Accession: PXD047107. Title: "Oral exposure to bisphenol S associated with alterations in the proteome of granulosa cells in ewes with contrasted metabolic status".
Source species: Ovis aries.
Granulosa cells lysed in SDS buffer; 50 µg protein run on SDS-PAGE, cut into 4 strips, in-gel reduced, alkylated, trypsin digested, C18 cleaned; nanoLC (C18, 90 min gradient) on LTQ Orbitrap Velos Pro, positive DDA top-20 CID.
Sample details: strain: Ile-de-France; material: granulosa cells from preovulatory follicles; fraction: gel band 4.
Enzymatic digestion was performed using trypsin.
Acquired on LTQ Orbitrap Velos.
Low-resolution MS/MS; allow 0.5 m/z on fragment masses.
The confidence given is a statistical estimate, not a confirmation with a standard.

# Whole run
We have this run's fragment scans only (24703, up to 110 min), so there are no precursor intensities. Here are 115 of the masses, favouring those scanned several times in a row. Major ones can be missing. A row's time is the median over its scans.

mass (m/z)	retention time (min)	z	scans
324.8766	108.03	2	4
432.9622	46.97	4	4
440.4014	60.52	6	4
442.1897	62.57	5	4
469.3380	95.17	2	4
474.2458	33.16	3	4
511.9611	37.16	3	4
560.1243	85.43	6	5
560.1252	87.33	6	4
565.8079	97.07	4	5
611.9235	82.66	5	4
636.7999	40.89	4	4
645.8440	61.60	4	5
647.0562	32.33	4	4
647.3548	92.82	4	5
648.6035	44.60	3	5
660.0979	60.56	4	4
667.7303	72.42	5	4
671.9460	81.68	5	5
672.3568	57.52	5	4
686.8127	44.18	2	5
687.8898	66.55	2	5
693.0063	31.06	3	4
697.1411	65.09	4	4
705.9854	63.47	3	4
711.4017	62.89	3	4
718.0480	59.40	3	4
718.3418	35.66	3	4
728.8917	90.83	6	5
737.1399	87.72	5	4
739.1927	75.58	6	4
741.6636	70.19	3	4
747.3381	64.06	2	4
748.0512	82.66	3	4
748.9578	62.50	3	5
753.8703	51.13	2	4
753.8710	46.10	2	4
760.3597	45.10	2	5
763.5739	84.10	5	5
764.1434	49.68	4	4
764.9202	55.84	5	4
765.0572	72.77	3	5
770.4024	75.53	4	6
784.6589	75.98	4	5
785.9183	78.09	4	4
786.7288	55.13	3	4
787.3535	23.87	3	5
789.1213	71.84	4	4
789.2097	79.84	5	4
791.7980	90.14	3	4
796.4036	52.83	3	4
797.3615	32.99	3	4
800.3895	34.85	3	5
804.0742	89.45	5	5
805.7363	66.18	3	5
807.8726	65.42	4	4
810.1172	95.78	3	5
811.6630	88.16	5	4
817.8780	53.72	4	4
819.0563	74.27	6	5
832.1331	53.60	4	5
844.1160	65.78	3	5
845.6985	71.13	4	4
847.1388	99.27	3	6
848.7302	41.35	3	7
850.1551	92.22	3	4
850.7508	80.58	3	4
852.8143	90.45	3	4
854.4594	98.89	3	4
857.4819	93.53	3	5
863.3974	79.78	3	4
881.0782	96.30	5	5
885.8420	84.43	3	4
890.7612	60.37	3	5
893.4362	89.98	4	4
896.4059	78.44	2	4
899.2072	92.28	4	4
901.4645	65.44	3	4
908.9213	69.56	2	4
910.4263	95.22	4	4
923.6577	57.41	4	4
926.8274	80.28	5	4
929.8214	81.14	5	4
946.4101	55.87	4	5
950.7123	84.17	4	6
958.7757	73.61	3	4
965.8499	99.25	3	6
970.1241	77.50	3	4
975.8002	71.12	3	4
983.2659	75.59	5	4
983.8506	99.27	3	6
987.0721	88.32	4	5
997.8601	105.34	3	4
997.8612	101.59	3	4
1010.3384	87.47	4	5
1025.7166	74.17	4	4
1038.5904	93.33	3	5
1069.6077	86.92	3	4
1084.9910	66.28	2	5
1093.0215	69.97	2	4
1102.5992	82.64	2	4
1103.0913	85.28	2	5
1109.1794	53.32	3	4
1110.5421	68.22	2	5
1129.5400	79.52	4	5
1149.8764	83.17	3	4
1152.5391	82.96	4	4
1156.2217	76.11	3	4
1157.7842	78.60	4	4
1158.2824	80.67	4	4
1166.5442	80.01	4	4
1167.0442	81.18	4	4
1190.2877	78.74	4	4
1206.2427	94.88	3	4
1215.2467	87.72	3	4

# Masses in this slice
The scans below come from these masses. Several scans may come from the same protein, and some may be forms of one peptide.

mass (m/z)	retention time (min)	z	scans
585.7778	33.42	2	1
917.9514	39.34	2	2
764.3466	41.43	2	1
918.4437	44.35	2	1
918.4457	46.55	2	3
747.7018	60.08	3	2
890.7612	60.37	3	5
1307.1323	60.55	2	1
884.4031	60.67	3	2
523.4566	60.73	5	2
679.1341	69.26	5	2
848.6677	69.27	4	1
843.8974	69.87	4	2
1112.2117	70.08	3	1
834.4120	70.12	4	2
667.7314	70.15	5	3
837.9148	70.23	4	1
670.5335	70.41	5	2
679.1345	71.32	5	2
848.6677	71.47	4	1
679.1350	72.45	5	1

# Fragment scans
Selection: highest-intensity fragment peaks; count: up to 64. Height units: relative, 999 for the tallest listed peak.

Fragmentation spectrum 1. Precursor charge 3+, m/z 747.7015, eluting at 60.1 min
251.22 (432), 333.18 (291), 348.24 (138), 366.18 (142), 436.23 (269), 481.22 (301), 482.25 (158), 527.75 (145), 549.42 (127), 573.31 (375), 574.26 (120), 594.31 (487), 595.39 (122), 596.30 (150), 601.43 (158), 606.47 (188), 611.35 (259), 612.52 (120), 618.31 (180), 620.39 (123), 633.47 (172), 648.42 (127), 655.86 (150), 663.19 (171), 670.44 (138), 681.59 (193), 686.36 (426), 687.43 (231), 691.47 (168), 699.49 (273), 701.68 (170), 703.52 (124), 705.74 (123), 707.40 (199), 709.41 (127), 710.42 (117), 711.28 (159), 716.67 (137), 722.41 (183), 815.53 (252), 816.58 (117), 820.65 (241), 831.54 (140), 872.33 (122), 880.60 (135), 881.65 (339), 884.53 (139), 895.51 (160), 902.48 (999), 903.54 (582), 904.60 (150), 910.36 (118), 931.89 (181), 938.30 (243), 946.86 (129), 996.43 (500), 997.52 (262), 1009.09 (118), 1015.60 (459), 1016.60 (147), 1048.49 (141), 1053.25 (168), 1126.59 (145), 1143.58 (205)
Putative peptide: unassigned

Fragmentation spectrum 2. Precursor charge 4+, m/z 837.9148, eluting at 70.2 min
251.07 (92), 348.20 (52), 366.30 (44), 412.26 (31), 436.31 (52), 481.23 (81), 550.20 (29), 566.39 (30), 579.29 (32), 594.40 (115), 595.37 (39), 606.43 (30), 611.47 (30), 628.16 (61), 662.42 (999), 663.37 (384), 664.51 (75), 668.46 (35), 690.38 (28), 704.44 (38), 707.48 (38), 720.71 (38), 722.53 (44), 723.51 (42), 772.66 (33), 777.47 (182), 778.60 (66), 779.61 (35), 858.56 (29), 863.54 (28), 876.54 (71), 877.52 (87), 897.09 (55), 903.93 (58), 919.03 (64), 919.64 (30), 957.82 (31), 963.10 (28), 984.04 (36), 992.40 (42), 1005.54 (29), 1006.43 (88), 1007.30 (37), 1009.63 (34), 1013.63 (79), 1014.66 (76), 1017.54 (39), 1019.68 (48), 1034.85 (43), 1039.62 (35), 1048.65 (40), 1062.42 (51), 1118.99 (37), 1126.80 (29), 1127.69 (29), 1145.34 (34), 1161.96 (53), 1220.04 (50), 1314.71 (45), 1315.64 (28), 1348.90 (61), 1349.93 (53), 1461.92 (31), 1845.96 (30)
Putative peptide: none found

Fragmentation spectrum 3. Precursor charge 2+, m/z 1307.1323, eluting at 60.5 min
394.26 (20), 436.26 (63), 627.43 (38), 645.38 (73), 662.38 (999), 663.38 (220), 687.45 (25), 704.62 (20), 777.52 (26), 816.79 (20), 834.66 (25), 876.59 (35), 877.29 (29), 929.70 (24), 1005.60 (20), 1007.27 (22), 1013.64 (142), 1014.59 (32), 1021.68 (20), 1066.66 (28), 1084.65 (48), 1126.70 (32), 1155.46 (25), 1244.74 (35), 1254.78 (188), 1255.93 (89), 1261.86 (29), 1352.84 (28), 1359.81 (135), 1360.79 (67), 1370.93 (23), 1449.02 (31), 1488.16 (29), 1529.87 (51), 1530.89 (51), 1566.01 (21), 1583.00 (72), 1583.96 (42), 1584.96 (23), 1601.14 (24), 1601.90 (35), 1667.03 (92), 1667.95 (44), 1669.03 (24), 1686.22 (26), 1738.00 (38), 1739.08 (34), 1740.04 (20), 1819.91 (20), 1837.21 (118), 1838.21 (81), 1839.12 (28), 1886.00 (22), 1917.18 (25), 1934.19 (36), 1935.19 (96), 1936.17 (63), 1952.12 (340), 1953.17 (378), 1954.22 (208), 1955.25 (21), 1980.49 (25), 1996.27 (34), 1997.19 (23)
Putative peptide: GTFAQLSELHC(+57.02)DKLHVDPENFR (high)
Peak assignments:
- 436.26: y3
- 645.38: y5-NH3
- 662.38: y5
- 663.38: y5 iso1
- 687.45: b7-H2O
- 777.52: y6
- 834.66: b8
- 876.59: y7
- 929.70: b9-H2O
- 1013.64: y8
- 1014.59: y8 iso1
- 1066.66: b10-H2O
- 1084.65: b10
- 1126.70: y9
- 1244.74: b11
- 1254.78: y10
- 1255.93: y10 iso1
- 1352.84: y11-NH3
- 1359.81: b12
- 1360.79: b12 iso1
- 1529.87: y12
- 1530.89: y12 iso1
- 1583.00: b14-H2O
- 1667.03: y13
- 1667.95: y13 iso1
- 1738.00: b15
- 1739.08: b15 iso1
- 1837.21: b16
- 1838.21: b16 iso1
- 1934.19: b17-H2O
- 1935.19: b17-NH3
- 1936.17: b17-NH3 iso1
- 1952.12: b17
- 1953.17: b17 iso1

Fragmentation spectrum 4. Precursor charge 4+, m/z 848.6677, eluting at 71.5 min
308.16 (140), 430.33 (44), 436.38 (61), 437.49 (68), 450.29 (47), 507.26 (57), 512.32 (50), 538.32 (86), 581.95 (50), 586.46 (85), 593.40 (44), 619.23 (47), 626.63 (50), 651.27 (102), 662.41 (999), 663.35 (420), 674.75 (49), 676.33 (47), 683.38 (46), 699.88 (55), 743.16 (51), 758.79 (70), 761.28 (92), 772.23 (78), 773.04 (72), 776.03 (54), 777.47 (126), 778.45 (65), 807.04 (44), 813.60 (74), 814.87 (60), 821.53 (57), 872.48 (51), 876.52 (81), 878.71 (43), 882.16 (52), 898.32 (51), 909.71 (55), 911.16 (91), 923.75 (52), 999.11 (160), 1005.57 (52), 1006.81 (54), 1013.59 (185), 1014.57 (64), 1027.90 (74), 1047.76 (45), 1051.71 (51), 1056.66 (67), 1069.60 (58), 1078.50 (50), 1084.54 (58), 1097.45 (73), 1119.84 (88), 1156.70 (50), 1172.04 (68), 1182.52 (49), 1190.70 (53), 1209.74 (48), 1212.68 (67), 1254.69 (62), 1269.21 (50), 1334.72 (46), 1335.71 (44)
Putative peptide: H(+57.02)LDDLKGTFAQLSELHC(+57.02)DKLHVDPENFR (very low); (+57.02)-HLDDLKGTFAQLSELHC(+57.02)DKLHVDPENFR (very low)
Peak assignments, assuming the first:
- 308.16: b2
- 436.38: y3
- 538.32: b4
- 651.27: b5
- 662.41: y5
- 663.35: y5 iso1
- 777.47: y6
- 778.45: y6 iso1
- 807.04: b14^2
- 876.52: y7
- 911.16: b23^3
- 1013.59: y8
- 1014.57: y8 iso1
- 1056.66: a9
- 1069.60: b18^2
- 1084.54: b9
- 1254.69: y10

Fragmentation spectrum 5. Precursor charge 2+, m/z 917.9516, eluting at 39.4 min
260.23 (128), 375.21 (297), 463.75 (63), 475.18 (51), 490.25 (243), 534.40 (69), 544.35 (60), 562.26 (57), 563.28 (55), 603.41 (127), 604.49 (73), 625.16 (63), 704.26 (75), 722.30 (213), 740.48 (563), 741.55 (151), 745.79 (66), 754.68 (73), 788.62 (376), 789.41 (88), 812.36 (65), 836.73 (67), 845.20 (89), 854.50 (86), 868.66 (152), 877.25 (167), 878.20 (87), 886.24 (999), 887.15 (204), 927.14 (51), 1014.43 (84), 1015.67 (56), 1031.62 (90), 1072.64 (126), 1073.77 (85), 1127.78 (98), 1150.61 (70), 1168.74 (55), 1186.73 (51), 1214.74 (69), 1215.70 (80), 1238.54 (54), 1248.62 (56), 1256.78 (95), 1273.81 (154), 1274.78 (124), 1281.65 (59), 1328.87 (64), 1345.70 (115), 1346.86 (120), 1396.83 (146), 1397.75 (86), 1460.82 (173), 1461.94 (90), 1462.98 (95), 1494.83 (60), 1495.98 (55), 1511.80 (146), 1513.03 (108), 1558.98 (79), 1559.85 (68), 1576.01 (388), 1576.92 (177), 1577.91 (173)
Putative peptide: VLDSFSNGM(+15.99)KHLDDLK (high)
Peak assignments:
- 260.23: y2
- 375.21: y3
- 490.25: y4
- 534.40: a5
- 544.35: b5-H2O
- 562.26: b5
- 603.41: y5
- 740.48: y6
- 741.55: y6 iso1
- 754.68: y13^2
- 788.62: b14^2
- 845.20: b15^2
- 868.66: y7
- 1072.64: y9
- 1073.77: y9 iso1
- 1168.74: y10-H2O
- 1186.73: y10
- 1214.74: b11-H2O
- 1215.70: b11-NH3
- 1256.78: y11-NH3
- 1273.81: y11
- 1274.78: y11 iso1
- 1328.87: b12-NH3
- 1345.70: b12
- 1346.86: b12 iso1
- 1460.82: b13
- 1461.94: b13 iso1
- 1576.01: b14
- 1576.92: b14 iso1

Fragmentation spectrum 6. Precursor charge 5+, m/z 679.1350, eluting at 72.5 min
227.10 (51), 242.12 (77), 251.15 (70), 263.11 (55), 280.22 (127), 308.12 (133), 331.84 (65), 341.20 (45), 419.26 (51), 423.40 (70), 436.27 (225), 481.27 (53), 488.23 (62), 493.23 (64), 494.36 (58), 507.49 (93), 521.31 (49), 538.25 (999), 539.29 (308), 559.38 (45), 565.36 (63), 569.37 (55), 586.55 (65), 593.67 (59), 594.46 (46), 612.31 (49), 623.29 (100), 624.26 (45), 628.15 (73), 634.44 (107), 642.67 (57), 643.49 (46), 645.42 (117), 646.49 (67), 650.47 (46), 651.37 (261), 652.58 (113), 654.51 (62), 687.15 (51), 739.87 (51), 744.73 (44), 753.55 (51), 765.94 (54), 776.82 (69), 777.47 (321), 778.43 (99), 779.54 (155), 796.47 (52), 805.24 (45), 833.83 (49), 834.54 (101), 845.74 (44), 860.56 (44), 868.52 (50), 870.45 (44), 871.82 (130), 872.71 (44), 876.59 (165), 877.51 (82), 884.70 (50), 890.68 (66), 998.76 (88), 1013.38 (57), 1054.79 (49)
Relative to scan 3, the neutral mass is about 778.39 Da heavier. The peaks in common include that scan's y3, y6 and y7.
Putative peptide: (+57.02)-HLDDLKGTFAQLSELHC(+57.02)DKLHVDPENFR (low); H(+57.02)LDDLKGTFAQLSELHC(+57.02)DKLHVDPENFR (very low)
Peak assignments, assuming the first:
- 280.22: a2
- 308.12: b2
- 423.40: b3
- 436.27: y3
- 507.49: y8^2
- 538.25: b4
- 539.29: b4 iso1
- 565.36: y4
- 645.42: y5-NH3
- 651.37: b5
- 777.47: y6
- 778.43: y6 iso1
- 779.54: b6
- 871.82: y22^3
- 876.59: y7
- 877.51: y7 iso1
- 890.68: y14^2
- 998.76: y16^2

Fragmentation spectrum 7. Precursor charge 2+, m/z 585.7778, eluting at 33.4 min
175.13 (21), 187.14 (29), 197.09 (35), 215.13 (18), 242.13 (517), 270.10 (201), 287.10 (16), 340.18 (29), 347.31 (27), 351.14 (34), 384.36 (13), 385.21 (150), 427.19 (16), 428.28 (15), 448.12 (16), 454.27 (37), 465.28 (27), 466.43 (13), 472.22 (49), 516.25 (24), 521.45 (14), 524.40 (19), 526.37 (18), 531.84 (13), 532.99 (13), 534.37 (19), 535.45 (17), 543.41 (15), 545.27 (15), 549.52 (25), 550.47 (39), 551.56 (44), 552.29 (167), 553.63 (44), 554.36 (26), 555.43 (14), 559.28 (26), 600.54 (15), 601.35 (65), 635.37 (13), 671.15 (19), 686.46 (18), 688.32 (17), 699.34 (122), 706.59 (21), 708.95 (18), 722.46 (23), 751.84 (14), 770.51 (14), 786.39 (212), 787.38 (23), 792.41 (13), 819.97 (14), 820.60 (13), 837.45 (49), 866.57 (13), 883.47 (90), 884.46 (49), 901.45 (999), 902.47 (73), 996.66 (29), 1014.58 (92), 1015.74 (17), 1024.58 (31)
Putative peptide: (+57.02)-VLDSFSNGM(+15.99)K (fairly high)
Peak assignments:
- 242.13: a2
- 270.10: b2
- 351.14: y3
- 385.21: b3
- 454.27: b4-H2O
- 465.28: y4
- 472.22: b4
- 552.29: y5
- 601.35: b5-H2O
- 699.34: y6
- 706.59: b6
- 786.39: y7
- 787.38: y7 iso1
- 883.47: y8-H2O
- 901.45: y8
- 902.47: y8 iso1
- 1014.58: y9
- 1015.74: y9 iso1
- 1024.58: b9

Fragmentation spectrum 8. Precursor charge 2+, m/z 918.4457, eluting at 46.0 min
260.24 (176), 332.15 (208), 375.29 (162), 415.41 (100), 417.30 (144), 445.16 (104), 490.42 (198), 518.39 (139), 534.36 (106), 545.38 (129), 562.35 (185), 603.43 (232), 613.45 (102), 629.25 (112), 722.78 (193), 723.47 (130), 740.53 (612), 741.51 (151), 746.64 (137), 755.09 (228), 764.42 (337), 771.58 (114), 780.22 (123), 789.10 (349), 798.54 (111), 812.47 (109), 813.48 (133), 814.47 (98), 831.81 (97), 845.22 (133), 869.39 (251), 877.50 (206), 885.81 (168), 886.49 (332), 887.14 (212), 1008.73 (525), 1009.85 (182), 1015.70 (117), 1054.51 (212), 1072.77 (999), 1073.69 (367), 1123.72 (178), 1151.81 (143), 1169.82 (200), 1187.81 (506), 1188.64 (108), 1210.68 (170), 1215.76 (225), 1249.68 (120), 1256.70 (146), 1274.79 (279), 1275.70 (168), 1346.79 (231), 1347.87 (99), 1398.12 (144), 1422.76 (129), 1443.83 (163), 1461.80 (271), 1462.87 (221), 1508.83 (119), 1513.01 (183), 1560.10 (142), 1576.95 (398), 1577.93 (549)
Compared with scan 5, this peptide measures about 0.99 Da heavier. Shared peaks include that scan's b14^2, y2, y3, y4, y5, y6, y9 and y13^2.
Putative peptide: VLDSFSN(+0.98)GM(+15.99)KHLDDLK (high)
Peak assignments:
- 260.24: y2
- 375.29: y3
- 415.41: b4
- 490.42: y4
- 534.36: a5
- 562.35: b5
- 603.43: y5
- 723.47: y6-NH3
- 740.53: y6
- 741.51: y6 iso1
- 755.09: y13^2
- 764.42: b7
- 789.10: b14^2
- 812.47: y14^2
- 1015.70: y8
- 1072.77: y9
- 1073.69: y9 iso1
- 1187.81: y10
- 1188.64: y10 iso1
- 1215.76: b11-H2O
- 1256.70: y11-H2O
- 1274.79: y11
- 1275.70: y11 iso1
- 1346.79: b12
- 1347.87: b12 iso1
- 1443.83: b13-H2O
- 1461.80: b13
- 1462.87: b13 iso1
- 1508.83: y13
- 1576.95: b14

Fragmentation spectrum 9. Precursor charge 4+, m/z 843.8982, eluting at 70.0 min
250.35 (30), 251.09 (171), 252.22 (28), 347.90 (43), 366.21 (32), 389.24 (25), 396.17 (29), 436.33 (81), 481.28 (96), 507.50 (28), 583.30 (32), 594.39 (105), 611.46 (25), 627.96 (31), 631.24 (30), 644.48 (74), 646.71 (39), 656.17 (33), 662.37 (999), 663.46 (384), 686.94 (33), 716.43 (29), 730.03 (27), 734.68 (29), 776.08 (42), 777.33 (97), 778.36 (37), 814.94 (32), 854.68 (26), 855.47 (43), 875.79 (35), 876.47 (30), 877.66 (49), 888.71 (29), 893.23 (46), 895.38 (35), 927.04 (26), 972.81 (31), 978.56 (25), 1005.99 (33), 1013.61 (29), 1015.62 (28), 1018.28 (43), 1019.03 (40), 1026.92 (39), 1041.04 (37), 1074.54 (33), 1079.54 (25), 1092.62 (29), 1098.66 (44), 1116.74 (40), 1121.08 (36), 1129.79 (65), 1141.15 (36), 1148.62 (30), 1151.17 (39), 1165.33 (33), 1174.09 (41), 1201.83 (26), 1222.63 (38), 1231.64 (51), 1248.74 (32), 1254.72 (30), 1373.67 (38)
Relative to scan 3, this peptide measures about 759.31 Da heavier. The peaks in common include scan 3's y3, y5, y6, y7, y8 and y10.
Putative peptide: HLDDLKGTFAQLSELHC(+57.02)DKLHVDPENFR plus a calcium ion in place of two protons (+37.947 Da), site not determined (fairly high)
Peak assignments:
- 251.09: b2
- 366.21: b3
- 389.24: y6^2
- 436.33: y3
- 481.28: b4
- 594.39: b5
- 662.37: y5
- 663.46: y5 iso1
- 777.33: y6
- 876.47: y7
- 1013.61: y8
- 1098.66: b10
- 1254.72: y10

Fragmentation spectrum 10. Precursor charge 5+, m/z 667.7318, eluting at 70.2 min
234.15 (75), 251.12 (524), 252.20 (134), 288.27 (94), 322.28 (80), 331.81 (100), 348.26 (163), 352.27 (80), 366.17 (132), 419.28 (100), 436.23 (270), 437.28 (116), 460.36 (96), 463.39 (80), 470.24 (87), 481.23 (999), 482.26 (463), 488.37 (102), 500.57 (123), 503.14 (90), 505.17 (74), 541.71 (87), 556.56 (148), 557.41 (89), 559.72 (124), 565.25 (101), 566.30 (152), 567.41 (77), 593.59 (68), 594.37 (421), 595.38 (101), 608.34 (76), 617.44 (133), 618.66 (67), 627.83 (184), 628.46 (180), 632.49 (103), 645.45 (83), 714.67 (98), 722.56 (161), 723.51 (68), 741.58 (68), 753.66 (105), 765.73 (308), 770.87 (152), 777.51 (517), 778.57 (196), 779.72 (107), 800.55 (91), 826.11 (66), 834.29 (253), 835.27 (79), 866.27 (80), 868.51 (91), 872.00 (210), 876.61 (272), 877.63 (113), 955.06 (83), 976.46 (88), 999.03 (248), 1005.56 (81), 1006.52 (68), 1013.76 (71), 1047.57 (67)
Against scan 9, the neutral mass is about 37.94 Da lighter. The peaks in common include scan 9's b2, b3, b4, b5, y3, y6, y7 and y8.
Putative peptide: HLDDLKGTFAQLSELHC(+57.02)DKLHVDPENFR (high)
Peak assignments:
- 251.12: b2
- 322.28: y2
- 331.81: y5^2
- 348.26: b3-H2O
- 366.17: b3
- 419.28: y3-NH3
- 436.23: y3
- 481.23: b4
- 565.25: y4
- 594.37: b5
- 595.38: b5 iso1
- 645.45: y5-NH3
- 722.56: b6
- 723.51: b6 iso1
- 765.73: y12^2
- 777.51: y6
- 826.11: b15-H2O^2
- 872.00: y22^3
- 876.61: y7
- 877.63: y7 iso1
- 955.06: y15^2
- 1013.76: y8

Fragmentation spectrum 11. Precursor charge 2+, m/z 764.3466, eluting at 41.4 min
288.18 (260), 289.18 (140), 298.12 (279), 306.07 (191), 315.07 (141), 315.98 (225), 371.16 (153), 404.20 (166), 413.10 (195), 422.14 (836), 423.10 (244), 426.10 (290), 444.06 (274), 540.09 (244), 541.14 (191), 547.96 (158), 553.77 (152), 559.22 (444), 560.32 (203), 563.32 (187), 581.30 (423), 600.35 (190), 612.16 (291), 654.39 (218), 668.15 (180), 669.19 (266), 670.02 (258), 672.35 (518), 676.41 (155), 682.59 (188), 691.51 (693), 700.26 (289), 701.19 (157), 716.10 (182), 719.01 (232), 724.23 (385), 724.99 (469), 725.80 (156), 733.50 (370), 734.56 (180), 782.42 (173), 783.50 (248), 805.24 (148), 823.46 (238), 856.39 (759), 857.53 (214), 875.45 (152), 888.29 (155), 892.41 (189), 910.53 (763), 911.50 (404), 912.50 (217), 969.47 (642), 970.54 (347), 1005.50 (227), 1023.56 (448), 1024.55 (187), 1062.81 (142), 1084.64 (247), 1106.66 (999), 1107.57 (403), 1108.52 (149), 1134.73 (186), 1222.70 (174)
Putative peptide: GTFAQLSELHC(+57.02)DK + a sodium ion in place of a proton (+21.982 Da) (site open) (fairly high)
Peak assignments:
- 288.18: b3-H2O
- 306.07: b3
- 404.20: y3-H2O
- 422.14: y3
- 423.10: y3 iso1
- 559.22: y4
- 560.32: y4 iso1
- 600.35: b6-H2O
- 672.35: y5
- 691.51: b12^2
- 823.46: y6
- 856.39: b8
- 857.53: b8 iso1
- 892.41: y7-H2O
- 910.53: y7
- 911.50: y7 iso1
- 969.47: b9
- 970.54: b9 iso1
- 1005.50: y8-H2O
- 1023.56: y8
- 1024.55: y8 iso1
- 1106.66: b10
- 1107.57: b10 iso1
- 1222.70: y10

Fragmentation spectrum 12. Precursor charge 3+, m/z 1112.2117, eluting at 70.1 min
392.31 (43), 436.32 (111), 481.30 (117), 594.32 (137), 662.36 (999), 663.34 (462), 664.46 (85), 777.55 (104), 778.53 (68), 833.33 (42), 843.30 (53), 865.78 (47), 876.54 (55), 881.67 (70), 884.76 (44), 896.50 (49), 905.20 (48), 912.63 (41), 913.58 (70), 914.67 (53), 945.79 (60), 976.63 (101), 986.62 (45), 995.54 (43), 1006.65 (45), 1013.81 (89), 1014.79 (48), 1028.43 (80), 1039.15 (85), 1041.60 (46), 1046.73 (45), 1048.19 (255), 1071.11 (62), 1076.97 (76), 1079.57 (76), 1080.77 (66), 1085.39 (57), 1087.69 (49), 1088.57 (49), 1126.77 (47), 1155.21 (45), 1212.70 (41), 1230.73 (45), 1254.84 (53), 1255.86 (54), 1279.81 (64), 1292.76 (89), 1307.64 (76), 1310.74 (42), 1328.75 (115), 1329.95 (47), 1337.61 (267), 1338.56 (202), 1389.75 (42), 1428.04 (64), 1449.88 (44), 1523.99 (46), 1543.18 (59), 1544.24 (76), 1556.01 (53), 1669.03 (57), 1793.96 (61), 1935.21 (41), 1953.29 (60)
The same neutral mass as scan 10, at another charge and at about the same time. The peaks in common include that scan's b4, b5, y3, y6 and y7.
Putative peptide: HLDDLKGTFAQLSELHC(+57.02)DKLHVDPENFR (fairly high)
Peak assignments:
- 436.32: y3
- 481.30: b4
- 594.32: b5
- 662.36: y5
- 663.34: y5 iso1
- 777.55: y6
- 876.54: y7
- 881.67: y14-H2O^2
- 995.54: y8-H2O
- 1126.77: y9
- 1254.84: y10
- 1279.81: b22^2
- 1337.61: b23^2
- 1428.04: y24^2
- 1669.03: b15

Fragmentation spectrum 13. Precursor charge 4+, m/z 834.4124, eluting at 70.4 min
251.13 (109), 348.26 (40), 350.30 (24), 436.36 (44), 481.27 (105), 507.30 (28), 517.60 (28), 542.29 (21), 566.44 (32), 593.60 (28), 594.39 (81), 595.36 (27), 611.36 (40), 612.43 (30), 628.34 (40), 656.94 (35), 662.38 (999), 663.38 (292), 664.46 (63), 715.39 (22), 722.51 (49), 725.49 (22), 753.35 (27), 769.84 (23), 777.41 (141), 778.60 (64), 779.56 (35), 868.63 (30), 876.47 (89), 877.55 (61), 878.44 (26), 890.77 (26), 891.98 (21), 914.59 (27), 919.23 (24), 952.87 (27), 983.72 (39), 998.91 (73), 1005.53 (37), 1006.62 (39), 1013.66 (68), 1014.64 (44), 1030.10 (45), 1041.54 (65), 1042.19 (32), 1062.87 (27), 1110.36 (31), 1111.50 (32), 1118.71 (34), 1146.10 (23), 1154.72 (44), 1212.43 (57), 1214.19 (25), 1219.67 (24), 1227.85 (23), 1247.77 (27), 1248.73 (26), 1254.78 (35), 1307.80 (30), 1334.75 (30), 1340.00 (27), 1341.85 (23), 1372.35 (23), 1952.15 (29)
The same neutral mass as scan 10, at another charge and at about the same time. Shared peaks include scan 10's b2, b4, b5, b6, y3, y6, y7 and y8.
Putative peptide: HLDDLKGTFAQLSELHC(+57.02)DKLHVDPENFR (high)
Peak assignments:
- 251.13: b2
- 348.26: b3-H2O
- 436.36: y3
- 481.27: b4
- 507.30: y8^2
- 594.39: b5
- 595.36: b5 iso1
- 662.38: y5
- 663.38: y5 iso1
- 722.51: b6
- 777.41: y6
- 876.47: y7
- 877.55: y7 iso1
- 890.77: y14^2
- 983.72: b17^2
- 1013.66: y8
- 1014.64: y8 iso1
- 1154.72: y19^2
- 1254.78: y10

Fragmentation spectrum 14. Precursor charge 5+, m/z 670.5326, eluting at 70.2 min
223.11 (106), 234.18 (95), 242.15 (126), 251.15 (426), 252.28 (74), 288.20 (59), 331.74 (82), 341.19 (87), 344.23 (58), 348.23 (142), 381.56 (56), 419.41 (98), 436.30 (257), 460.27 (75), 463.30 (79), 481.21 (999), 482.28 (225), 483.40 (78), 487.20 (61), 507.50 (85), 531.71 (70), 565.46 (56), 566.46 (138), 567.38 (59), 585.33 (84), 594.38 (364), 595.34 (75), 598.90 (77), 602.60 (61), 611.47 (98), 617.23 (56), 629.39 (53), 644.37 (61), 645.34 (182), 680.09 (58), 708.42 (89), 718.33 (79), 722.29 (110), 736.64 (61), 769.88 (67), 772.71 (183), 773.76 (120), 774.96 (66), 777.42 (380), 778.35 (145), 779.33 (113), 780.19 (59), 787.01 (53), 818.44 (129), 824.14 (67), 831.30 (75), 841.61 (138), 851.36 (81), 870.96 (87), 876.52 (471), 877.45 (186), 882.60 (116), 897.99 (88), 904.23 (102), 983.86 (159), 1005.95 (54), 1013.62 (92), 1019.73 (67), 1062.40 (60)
Putative peptide: no reliable match

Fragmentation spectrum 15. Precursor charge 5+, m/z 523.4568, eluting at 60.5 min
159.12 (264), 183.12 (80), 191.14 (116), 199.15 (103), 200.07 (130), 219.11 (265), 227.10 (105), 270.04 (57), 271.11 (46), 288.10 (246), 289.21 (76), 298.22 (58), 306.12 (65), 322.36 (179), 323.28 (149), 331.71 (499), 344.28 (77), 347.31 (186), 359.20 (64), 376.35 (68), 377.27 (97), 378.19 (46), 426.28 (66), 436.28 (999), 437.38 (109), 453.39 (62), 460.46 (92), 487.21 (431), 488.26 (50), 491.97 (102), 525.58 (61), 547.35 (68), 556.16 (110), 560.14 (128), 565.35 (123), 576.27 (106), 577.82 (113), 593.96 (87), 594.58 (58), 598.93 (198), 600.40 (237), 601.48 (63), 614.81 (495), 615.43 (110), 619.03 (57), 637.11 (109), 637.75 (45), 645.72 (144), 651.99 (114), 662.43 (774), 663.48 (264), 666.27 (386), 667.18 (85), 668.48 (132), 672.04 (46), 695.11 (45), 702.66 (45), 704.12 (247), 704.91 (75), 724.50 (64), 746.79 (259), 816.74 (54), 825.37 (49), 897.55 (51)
Compared with scan 10, this peptide measures about 721.38 Da lighter. The peaks in common include that scan's y2, y3, y4 and y5^2.
Putative peptide: GTFAQLSELHC(+57.02)DKLHVDPENFR (high)
Peak assignments:
- 159.12: b2
- 288.10: b3-H2O
- 306.12: b3
- 322.36: y2
- 331.71: y5^2
- 359.20: b4-H2O
- 377.27: b4
- 436.28: y3
- 437.38: y3 iso1
- 487.21: b5-H2O
- 547.35: y4-H2O
- 565.35: y4
- 600.40: b6-H2O
- 601.48: b6-H2O iso1
- 637.11: y15^3
- 662.43: y5
- 663.48: y5 iso1
- 666.27: y16^3

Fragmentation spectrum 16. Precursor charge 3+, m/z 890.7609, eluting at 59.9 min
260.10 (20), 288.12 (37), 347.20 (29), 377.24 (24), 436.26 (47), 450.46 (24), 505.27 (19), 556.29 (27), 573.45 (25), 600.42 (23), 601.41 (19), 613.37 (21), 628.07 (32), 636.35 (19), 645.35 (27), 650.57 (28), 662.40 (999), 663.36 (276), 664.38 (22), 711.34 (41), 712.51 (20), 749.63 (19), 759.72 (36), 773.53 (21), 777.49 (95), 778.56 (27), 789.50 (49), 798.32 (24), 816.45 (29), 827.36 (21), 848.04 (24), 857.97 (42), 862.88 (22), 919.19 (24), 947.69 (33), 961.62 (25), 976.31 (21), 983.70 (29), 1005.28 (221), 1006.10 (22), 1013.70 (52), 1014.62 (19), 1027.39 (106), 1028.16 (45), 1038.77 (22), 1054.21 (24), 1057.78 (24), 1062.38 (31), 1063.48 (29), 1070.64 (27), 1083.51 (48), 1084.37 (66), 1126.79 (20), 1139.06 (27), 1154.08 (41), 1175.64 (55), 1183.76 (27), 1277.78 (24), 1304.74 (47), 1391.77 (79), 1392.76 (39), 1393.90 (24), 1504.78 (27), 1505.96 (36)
Putative peptide: GTFAQLSELHC(+57.02)DK(+57.02)LHVDPENFR (very low); GTFAQLSELHC(+57.02)DKLH(+57.02)VDPENFR (very low); GTFAQLSELH(+57.02)C(+57.02)DKLHVDPENFR (very low); GTFAQLSELHC(+57.02)D(+57.02)KLHVDPENFR (very low)
Peak assignments, assuming the first:
- 377.24: b4
- 436.26: y3
- 505.27: b5
- 600.42: b6-H2O
- 645.35: y5-NH3
- 662.40: y5
- 663.36: y5 iso1
- 777.49: y6
- 778.56: y6 iso1
- 816.45: b8-H2O
- 919.19: y14^2
- 983.70: y15^2
- 1005.28: b17^2
- 1013.70: y8
- 1014.62: y8 iso1
- 1027.39: y16^2
- 1126.79: y9

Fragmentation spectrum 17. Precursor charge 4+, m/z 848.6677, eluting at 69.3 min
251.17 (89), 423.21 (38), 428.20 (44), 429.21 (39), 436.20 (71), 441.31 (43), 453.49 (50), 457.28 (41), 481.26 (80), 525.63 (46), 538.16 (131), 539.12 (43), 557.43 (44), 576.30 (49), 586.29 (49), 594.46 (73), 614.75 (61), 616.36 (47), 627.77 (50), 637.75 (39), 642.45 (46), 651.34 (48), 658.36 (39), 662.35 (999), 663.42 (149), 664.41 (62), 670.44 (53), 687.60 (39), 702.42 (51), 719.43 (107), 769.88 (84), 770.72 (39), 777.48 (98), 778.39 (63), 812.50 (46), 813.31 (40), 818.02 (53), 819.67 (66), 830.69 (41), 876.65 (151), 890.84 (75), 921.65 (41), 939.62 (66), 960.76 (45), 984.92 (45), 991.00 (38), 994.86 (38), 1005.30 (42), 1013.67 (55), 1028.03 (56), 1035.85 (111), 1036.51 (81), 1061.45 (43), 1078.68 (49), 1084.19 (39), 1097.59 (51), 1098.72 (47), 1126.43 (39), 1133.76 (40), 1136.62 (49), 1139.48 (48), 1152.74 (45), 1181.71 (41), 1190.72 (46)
Putative peptide: HLDDLKGTFAQLSELH(+57.02)C(+57.02)DKLHVDPENFR (very low); (+57.02)-HLDDLKGTFAQLSELHC(+57.02)DKLHVDPENFR (very low); HLDDLKGTFAQLSELHC(+57.02)DK(+57.02)LHVDPENFR (very low); HLDDLKGTFAQLSELHC(+57.02)D(+57.02)KLHVDPENFR (very low)
Peak assignments, assuming the first:
- 251.17: b2
- 436.20: y3
- 481.26: b4
- 594.46: b5
- 662.35: y5
- 663.42: y5 iso1
- 769.88: b14-H2O^2 or b14-NH3^2
- 777.48: y6
- 876.65: y7
- 1013.67: y8
- 1133.76: b19^2

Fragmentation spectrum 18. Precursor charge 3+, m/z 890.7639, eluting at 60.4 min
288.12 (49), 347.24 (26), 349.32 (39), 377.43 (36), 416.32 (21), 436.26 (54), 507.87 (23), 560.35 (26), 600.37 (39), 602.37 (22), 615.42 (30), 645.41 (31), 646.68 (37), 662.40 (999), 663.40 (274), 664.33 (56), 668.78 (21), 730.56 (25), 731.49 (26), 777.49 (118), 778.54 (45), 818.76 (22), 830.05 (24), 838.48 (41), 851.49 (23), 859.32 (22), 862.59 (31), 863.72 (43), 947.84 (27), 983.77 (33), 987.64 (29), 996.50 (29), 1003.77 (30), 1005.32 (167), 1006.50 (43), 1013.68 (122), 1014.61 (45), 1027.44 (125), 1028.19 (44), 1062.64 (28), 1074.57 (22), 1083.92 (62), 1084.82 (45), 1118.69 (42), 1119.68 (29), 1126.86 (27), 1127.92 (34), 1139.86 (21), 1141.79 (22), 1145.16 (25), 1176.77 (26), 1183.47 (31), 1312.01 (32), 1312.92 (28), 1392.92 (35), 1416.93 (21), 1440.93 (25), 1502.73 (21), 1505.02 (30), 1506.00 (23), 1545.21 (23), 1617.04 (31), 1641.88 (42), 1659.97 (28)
Putative peptide: GTFAQLSELHC(+57.02)DK(+57.02)LHVDPENFR (very low); GTFAQLSELH(+57.02)C(+57.02)DKLHVDPENFR (very low); GTFAQLSELHC(+57.02)D(+57.02)KLHVDPENFR (very low)
Peak assignments, assuming the first:
- 377.43: b4
- 436.26: y3
- 600.37: b6-H2O
- 645.41: y5-NH3
- 662.40: y5
- 663.40: y5 iso1
- 777.49: y6
- 778.54: y6 iso1
- 862.59: y13^2
- 983.77: y15^2
- 1005.32: b17^2
- 1013.68: y8
- 1014.61: y8 iso1
- 1027.44: y16^2
- 1083.92: y17^2
- 1126.86: y9
- 1183.47: y19^2
- 1312.01: y10
- 1312.92: y10 iso1

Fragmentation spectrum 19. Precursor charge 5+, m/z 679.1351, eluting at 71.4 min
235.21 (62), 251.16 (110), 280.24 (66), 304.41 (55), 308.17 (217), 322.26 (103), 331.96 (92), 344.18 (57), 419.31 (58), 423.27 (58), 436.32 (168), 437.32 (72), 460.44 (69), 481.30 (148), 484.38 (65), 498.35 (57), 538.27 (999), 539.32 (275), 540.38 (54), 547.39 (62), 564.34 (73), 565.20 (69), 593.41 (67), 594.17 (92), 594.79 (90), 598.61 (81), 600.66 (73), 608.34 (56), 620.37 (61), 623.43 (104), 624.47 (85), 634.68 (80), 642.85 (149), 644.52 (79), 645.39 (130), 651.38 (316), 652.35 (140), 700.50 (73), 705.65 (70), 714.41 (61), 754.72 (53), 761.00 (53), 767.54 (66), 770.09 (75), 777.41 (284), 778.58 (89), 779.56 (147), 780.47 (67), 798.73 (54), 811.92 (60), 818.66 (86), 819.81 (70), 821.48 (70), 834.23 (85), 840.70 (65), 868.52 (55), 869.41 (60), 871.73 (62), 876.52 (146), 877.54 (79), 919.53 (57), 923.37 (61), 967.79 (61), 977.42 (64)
Relative to scan 10, the neutral mass is about 57.02 Da heavier. Shared peaks include scan 10's y2, y3, y5^2, y6 and y7. Shifted by that mass: that scan's b2 to 308.17, b3 to 423.27, b4 to 538.27, b5 to 651.38, b6 to 779.56.
Putative peptide: (+57.02)-HLDDLKGTFAQLSELHC(+57.02)DKLHVDPENFR (low); H(+57.02)LDDLKGTFAQLSELHC(+57.02)DKLHVDPENFR (very low)
Peak assignments, assuming the first:
- 280.24: a2
- 308.17: b2
- 322.26: y2
- 331.96: y5^2
- 423.27: b3
- 436.32: y3
- 538.27: b4
- 539.32: b4 iso1
- 547.39: y4-H2O
- 594.17: y14^3
- 645.39: y5-NH3
- 651.38: b5
- 652.35: b5 iso1
- 777.41: y6
- 778.58: y6 iso1
- 779.56: b6
- 780.47: b6 iso1
- 876.52: y7
- 877.54: y7 iso1
- 919.53: b8-H2O

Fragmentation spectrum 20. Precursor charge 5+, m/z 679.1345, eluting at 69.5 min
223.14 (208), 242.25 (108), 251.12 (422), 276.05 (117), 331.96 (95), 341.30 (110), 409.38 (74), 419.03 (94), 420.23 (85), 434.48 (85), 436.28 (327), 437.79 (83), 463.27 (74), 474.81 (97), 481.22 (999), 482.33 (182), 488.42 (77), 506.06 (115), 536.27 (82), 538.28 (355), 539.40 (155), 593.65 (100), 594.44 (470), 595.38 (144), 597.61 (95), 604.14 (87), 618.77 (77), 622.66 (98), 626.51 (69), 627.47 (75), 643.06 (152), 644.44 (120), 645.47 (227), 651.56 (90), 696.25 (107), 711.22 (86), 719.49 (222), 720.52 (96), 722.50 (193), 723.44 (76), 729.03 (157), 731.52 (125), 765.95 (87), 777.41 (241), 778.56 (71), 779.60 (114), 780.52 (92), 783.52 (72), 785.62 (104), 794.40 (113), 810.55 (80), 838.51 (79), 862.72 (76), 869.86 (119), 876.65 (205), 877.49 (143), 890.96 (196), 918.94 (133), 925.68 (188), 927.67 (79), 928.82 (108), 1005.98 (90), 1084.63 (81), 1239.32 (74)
Putative peptide: HLDDLKGTFAQLSELH(+57.02)C(+57.02)DKLHVDPENFR (very low); HLDDLKGTFAQLSELHC(+57.02)DK(+57.02)LHVDPENFR (very low); HLDDLKGTFAQLSELHC(+57.02)DKLH(+57.02)VDPENFR (very low); HLDDLKGTFAQLSELHC(+57.02)D(+57.02)KLHVDPENFR (very low)
Peak assignments, assuming the first:
- 223.14: a2
- 251.12: b2
- 331.96: y5^2
- 436.28: y3
- 463.27: b4-H2O
- 481.22: b4
- 482.33: b4 iso1
- 594.44: b5
- 595.38: b5 iso1
- 644.44: y5-H2O
- 722.50: b6
- 723.44: b6 iso1
- 777.41: y6
- 779.60: b7
- 838.51: y20^3
- 876.65: y7
- 877.49: y7 iso1
- 890.96: y22^3
- 918.94: y14^2

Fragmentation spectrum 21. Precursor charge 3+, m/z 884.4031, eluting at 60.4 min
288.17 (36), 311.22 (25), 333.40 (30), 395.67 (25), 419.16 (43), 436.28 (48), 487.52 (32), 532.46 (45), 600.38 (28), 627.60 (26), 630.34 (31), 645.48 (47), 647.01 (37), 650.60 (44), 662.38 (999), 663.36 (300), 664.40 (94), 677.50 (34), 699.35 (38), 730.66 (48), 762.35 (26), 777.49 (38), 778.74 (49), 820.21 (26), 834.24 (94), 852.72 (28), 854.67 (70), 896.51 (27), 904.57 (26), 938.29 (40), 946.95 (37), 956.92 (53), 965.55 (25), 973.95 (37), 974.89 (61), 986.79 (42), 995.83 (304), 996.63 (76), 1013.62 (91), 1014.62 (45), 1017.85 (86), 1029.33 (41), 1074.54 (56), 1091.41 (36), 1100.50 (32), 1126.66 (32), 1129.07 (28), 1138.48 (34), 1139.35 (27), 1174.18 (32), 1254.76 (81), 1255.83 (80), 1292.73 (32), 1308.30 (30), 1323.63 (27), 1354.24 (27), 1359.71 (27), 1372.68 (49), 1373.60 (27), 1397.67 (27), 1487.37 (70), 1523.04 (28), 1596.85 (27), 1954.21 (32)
Compared with scan 3, this peptide measures about 37.94 Da heavier. Recurring here: scan 3's b8, y3, y5, y6, y8, y9 and y10. Shifted by that mass: scan 3's b12 to 1397.67.
Putative peptide: GTFAQLSELHC(+57.02)DKLHVDPENFR plus a calcium ion in place of two protons (+37.947 Da), site not determined (fairly high)
Peak assignments:
- 288.17: b3-H2O
- 419.16: y3-NH3
- 436.28: y3
- 600.38: b6-H2O
- 662.38: y5
- 663.36: y5 iso1
- 699.35: b12^2
- 777.49: y6
- 820.21: b14^2
- 834.24: b8
- 938.29: b16^2
- 973.95: y15^2
- 995.83: b17^2
- 1013.62: y8
- 1014.62: y8 iso1
- 1017.85: y16^2
- 1126.66: y9
- 1129.07: y18-H2O^2
- 1254.76: y10
- 1255.83: y10 iso1
- 1397.67: b12

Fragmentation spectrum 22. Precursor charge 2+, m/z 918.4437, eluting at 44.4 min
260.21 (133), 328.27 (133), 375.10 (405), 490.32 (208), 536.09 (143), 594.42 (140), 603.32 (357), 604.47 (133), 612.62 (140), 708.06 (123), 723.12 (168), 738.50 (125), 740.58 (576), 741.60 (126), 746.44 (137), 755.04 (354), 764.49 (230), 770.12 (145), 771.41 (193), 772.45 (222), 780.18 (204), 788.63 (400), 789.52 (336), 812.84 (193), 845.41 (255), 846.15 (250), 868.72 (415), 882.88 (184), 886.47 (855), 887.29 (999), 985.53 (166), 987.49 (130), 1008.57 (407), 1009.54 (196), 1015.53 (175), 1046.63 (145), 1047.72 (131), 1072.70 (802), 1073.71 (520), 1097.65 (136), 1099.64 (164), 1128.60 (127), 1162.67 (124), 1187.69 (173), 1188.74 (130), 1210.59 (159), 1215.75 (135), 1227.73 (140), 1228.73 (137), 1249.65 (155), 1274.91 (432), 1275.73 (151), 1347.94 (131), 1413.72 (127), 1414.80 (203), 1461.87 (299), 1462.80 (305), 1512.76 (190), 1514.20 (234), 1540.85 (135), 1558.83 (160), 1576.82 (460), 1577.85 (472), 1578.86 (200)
The same precursor as scan 8, but 2 min earlier. The peaks in common include that scan's y5, y6, y8, y9, y10, y11, y13^2 and y14^2.
Putative peptide: VLDSFSN(+0.98)GM(+15.99)KHLDDLK (high)
Peak assignments:
- 260.21: y2
- 328.27: b3
- 375.10: y3
- 490.32: y4
- 594.42: y10^2
- 603.32: y5
- 604.47: y5 iso1
- 740.58: y6
- 741.60: y6 iso1
- 746.44: b7-H2O
- 755.04: y13^2
- 764.49: b7
- 812.84: y14^2
- 868.72: y7
- 1015.53: y8
- 1072.70: y9
- 1073.71: y9 iso1
- 1187.69: y10
- 1188.74: y10 iso1
- 1215.75: b11-H2O
- 1274.91: y11
- 1275.73: y11 iso1
- 1461.87: b13
- 1462.80: b13 iso1
- 1558.83: b14-H2O
- 1576.82: b14
- 1577.85: b14 iso1

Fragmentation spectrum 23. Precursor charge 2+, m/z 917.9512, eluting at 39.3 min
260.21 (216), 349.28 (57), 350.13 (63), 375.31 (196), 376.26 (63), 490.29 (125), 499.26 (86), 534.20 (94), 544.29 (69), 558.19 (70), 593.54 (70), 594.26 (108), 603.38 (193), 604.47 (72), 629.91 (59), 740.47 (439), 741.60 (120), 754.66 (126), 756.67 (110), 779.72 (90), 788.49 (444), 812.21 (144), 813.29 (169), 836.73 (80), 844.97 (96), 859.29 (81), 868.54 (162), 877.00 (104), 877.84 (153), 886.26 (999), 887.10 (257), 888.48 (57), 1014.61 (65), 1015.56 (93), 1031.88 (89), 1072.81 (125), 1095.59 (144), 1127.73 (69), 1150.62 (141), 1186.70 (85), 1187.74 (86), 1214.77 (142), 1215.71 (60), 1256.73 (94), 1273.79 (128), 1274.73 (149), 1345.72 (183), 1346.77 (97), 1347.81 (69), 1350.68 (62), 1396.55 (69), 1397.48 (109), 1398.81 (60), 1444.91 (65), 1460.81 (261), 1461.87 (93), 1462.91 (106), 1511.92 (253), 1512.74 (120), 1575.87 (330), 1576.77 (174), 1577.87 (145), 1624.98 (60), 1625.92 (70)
Same precursor as scan 5 and at about the same time. The peaks in common include scan 5's y3, y4, y5, y6, y7, y10, y11 and y13^2.
Putative peptide: VLDSFSNGM(+15.99)KHLDDLK (high)
Peak assignments:
- 260.21: y2
- 375.31: y3
- 376.26: y3 iso1
- 490.29: y4
- 544.29: b5-H2O
- 603.38: y5
- 604.47: y5 iso1
- 740.47: y6
- 741.60: y6 iso1
- 754.66: y13^2
- 788.49: b14^2
- 812.21: y14^2
- 844.97: b15^2
- 868.54: y7
- 1015.56: y8
- 1095.59: b10
- 1186.70: y10
- 1256.73: y11-NH3
- 1273.79: y11
- 1345.72: b12
- 1346.77: b12 iso1
- 1460.81: b13
- 1461.87: b13 iso1
- 1575.87: b14
- 1576.77: b14 iso1

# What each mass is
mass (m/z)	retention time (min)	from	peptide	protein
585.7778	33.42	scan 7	(+57.02)-VLDSFSNGM(+15.99)K	HBB (or a close relative)
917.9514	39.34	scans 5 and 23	VLDSFSNGM(+15.99)KHLDDLK	HBB (or a close relative)
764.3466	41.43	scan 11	GTFAQLSELHC(+57.02)DK plus a sodium ion in place of a proton (+21.982 Da), site not determined	HBB (or a close relative)
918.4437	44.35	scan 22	VLDSFSN(+0.98)GM(+15.99)KHLDDLK	HBB (or a close relative)
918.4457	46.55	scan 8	VLDSFSN(+0.98)GM(+15.99)KHLDDLK	HBB (or a close relative)
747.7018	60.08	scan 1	not assigned	-
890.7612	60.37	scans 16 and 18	GTFAQLSELHC(+57.02)DK(+57.02)LHVDPENFR (only a guess)	HBB (or a close relative), if the peptide is right
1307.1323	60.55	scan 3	GTFAQLSELHC(+57.02)DKLHVDPENFR	HBB (or a close relative)
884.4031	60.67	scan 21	GTFAQLSELHC(+57.02)DKLHVDPENFR plus a calcium ion in place of two protons (+37.947 Da), site not determined	HBB (or a close relative)
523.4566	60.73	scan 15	GTFAQLSELHC(+57.02)DKLHVDPENFR	HBB (or a close relative)
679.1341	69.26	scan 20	HLDDLKGTFAQLSELH(+57.02)C(+57.02)DKLHVDPENFR (only a guess)	HBB (or a close relative), if the peptide is right
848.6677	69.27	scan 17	HLDDLKGTFAQLSELH(+57.02)C(+57.02)DKLHVDPENFR (only a guess)	HBB (or a close relative), if the peptide is right
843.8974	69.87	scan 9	HLDDLKGTFAQLSELHC(+57.02)DKLHVDPENFR plus a calcium ion in place of two protons (+37.947 Da), site not determined	HBB (or a close relative)
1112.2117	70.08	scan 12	HLDDLKGTFAQLSELHC(+57.02)DKLHVDPENFR	HBB (or a close relative)
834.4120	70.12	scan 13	HLDDLKGTFAQLSELHC(+57.02)DKLHVDPENFR	HBB (or a close relative)
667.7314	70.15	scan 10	HLDDLKGTFAQLSELHC(+57.02)DKLHVDPENFR	HBB (or a close relative)
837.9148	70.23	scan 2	not assigned	-
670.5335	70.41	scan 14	not assigned	-
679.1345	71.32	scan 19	(+57.02)-HLDDLKGTFAQLSELHC(+57.02)DKLHVDPENFR (uncertain)	HBB (or a close relative), if the peptide is right
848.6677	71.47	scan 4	H(+57.02)LDDLKGTFAQLSELHC(+57.02)DKLHVDPENFR (only a guess)	HBB (or a close relative), if the peptide is right
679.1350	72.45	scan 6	(+57.02)-HLDDLKGTFAQLSELHC(+57.02)DKLHVDPENFR (uncertain)	HBB (or a close relative), if the peptide is right

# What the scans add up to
- Scans 3, 5, 7, 8, 9, 10, 11, 12, 13, 15, 21, 22 and 23: 5 peptides of Hemoglobin subunit beta (HBB, P02075). These scans cover residues 66-103 of its 145 residues. 3 of the peptides could also come from a close relative. Scans 4, 6, 16, 17, 18, 19 and 20 may belong here too.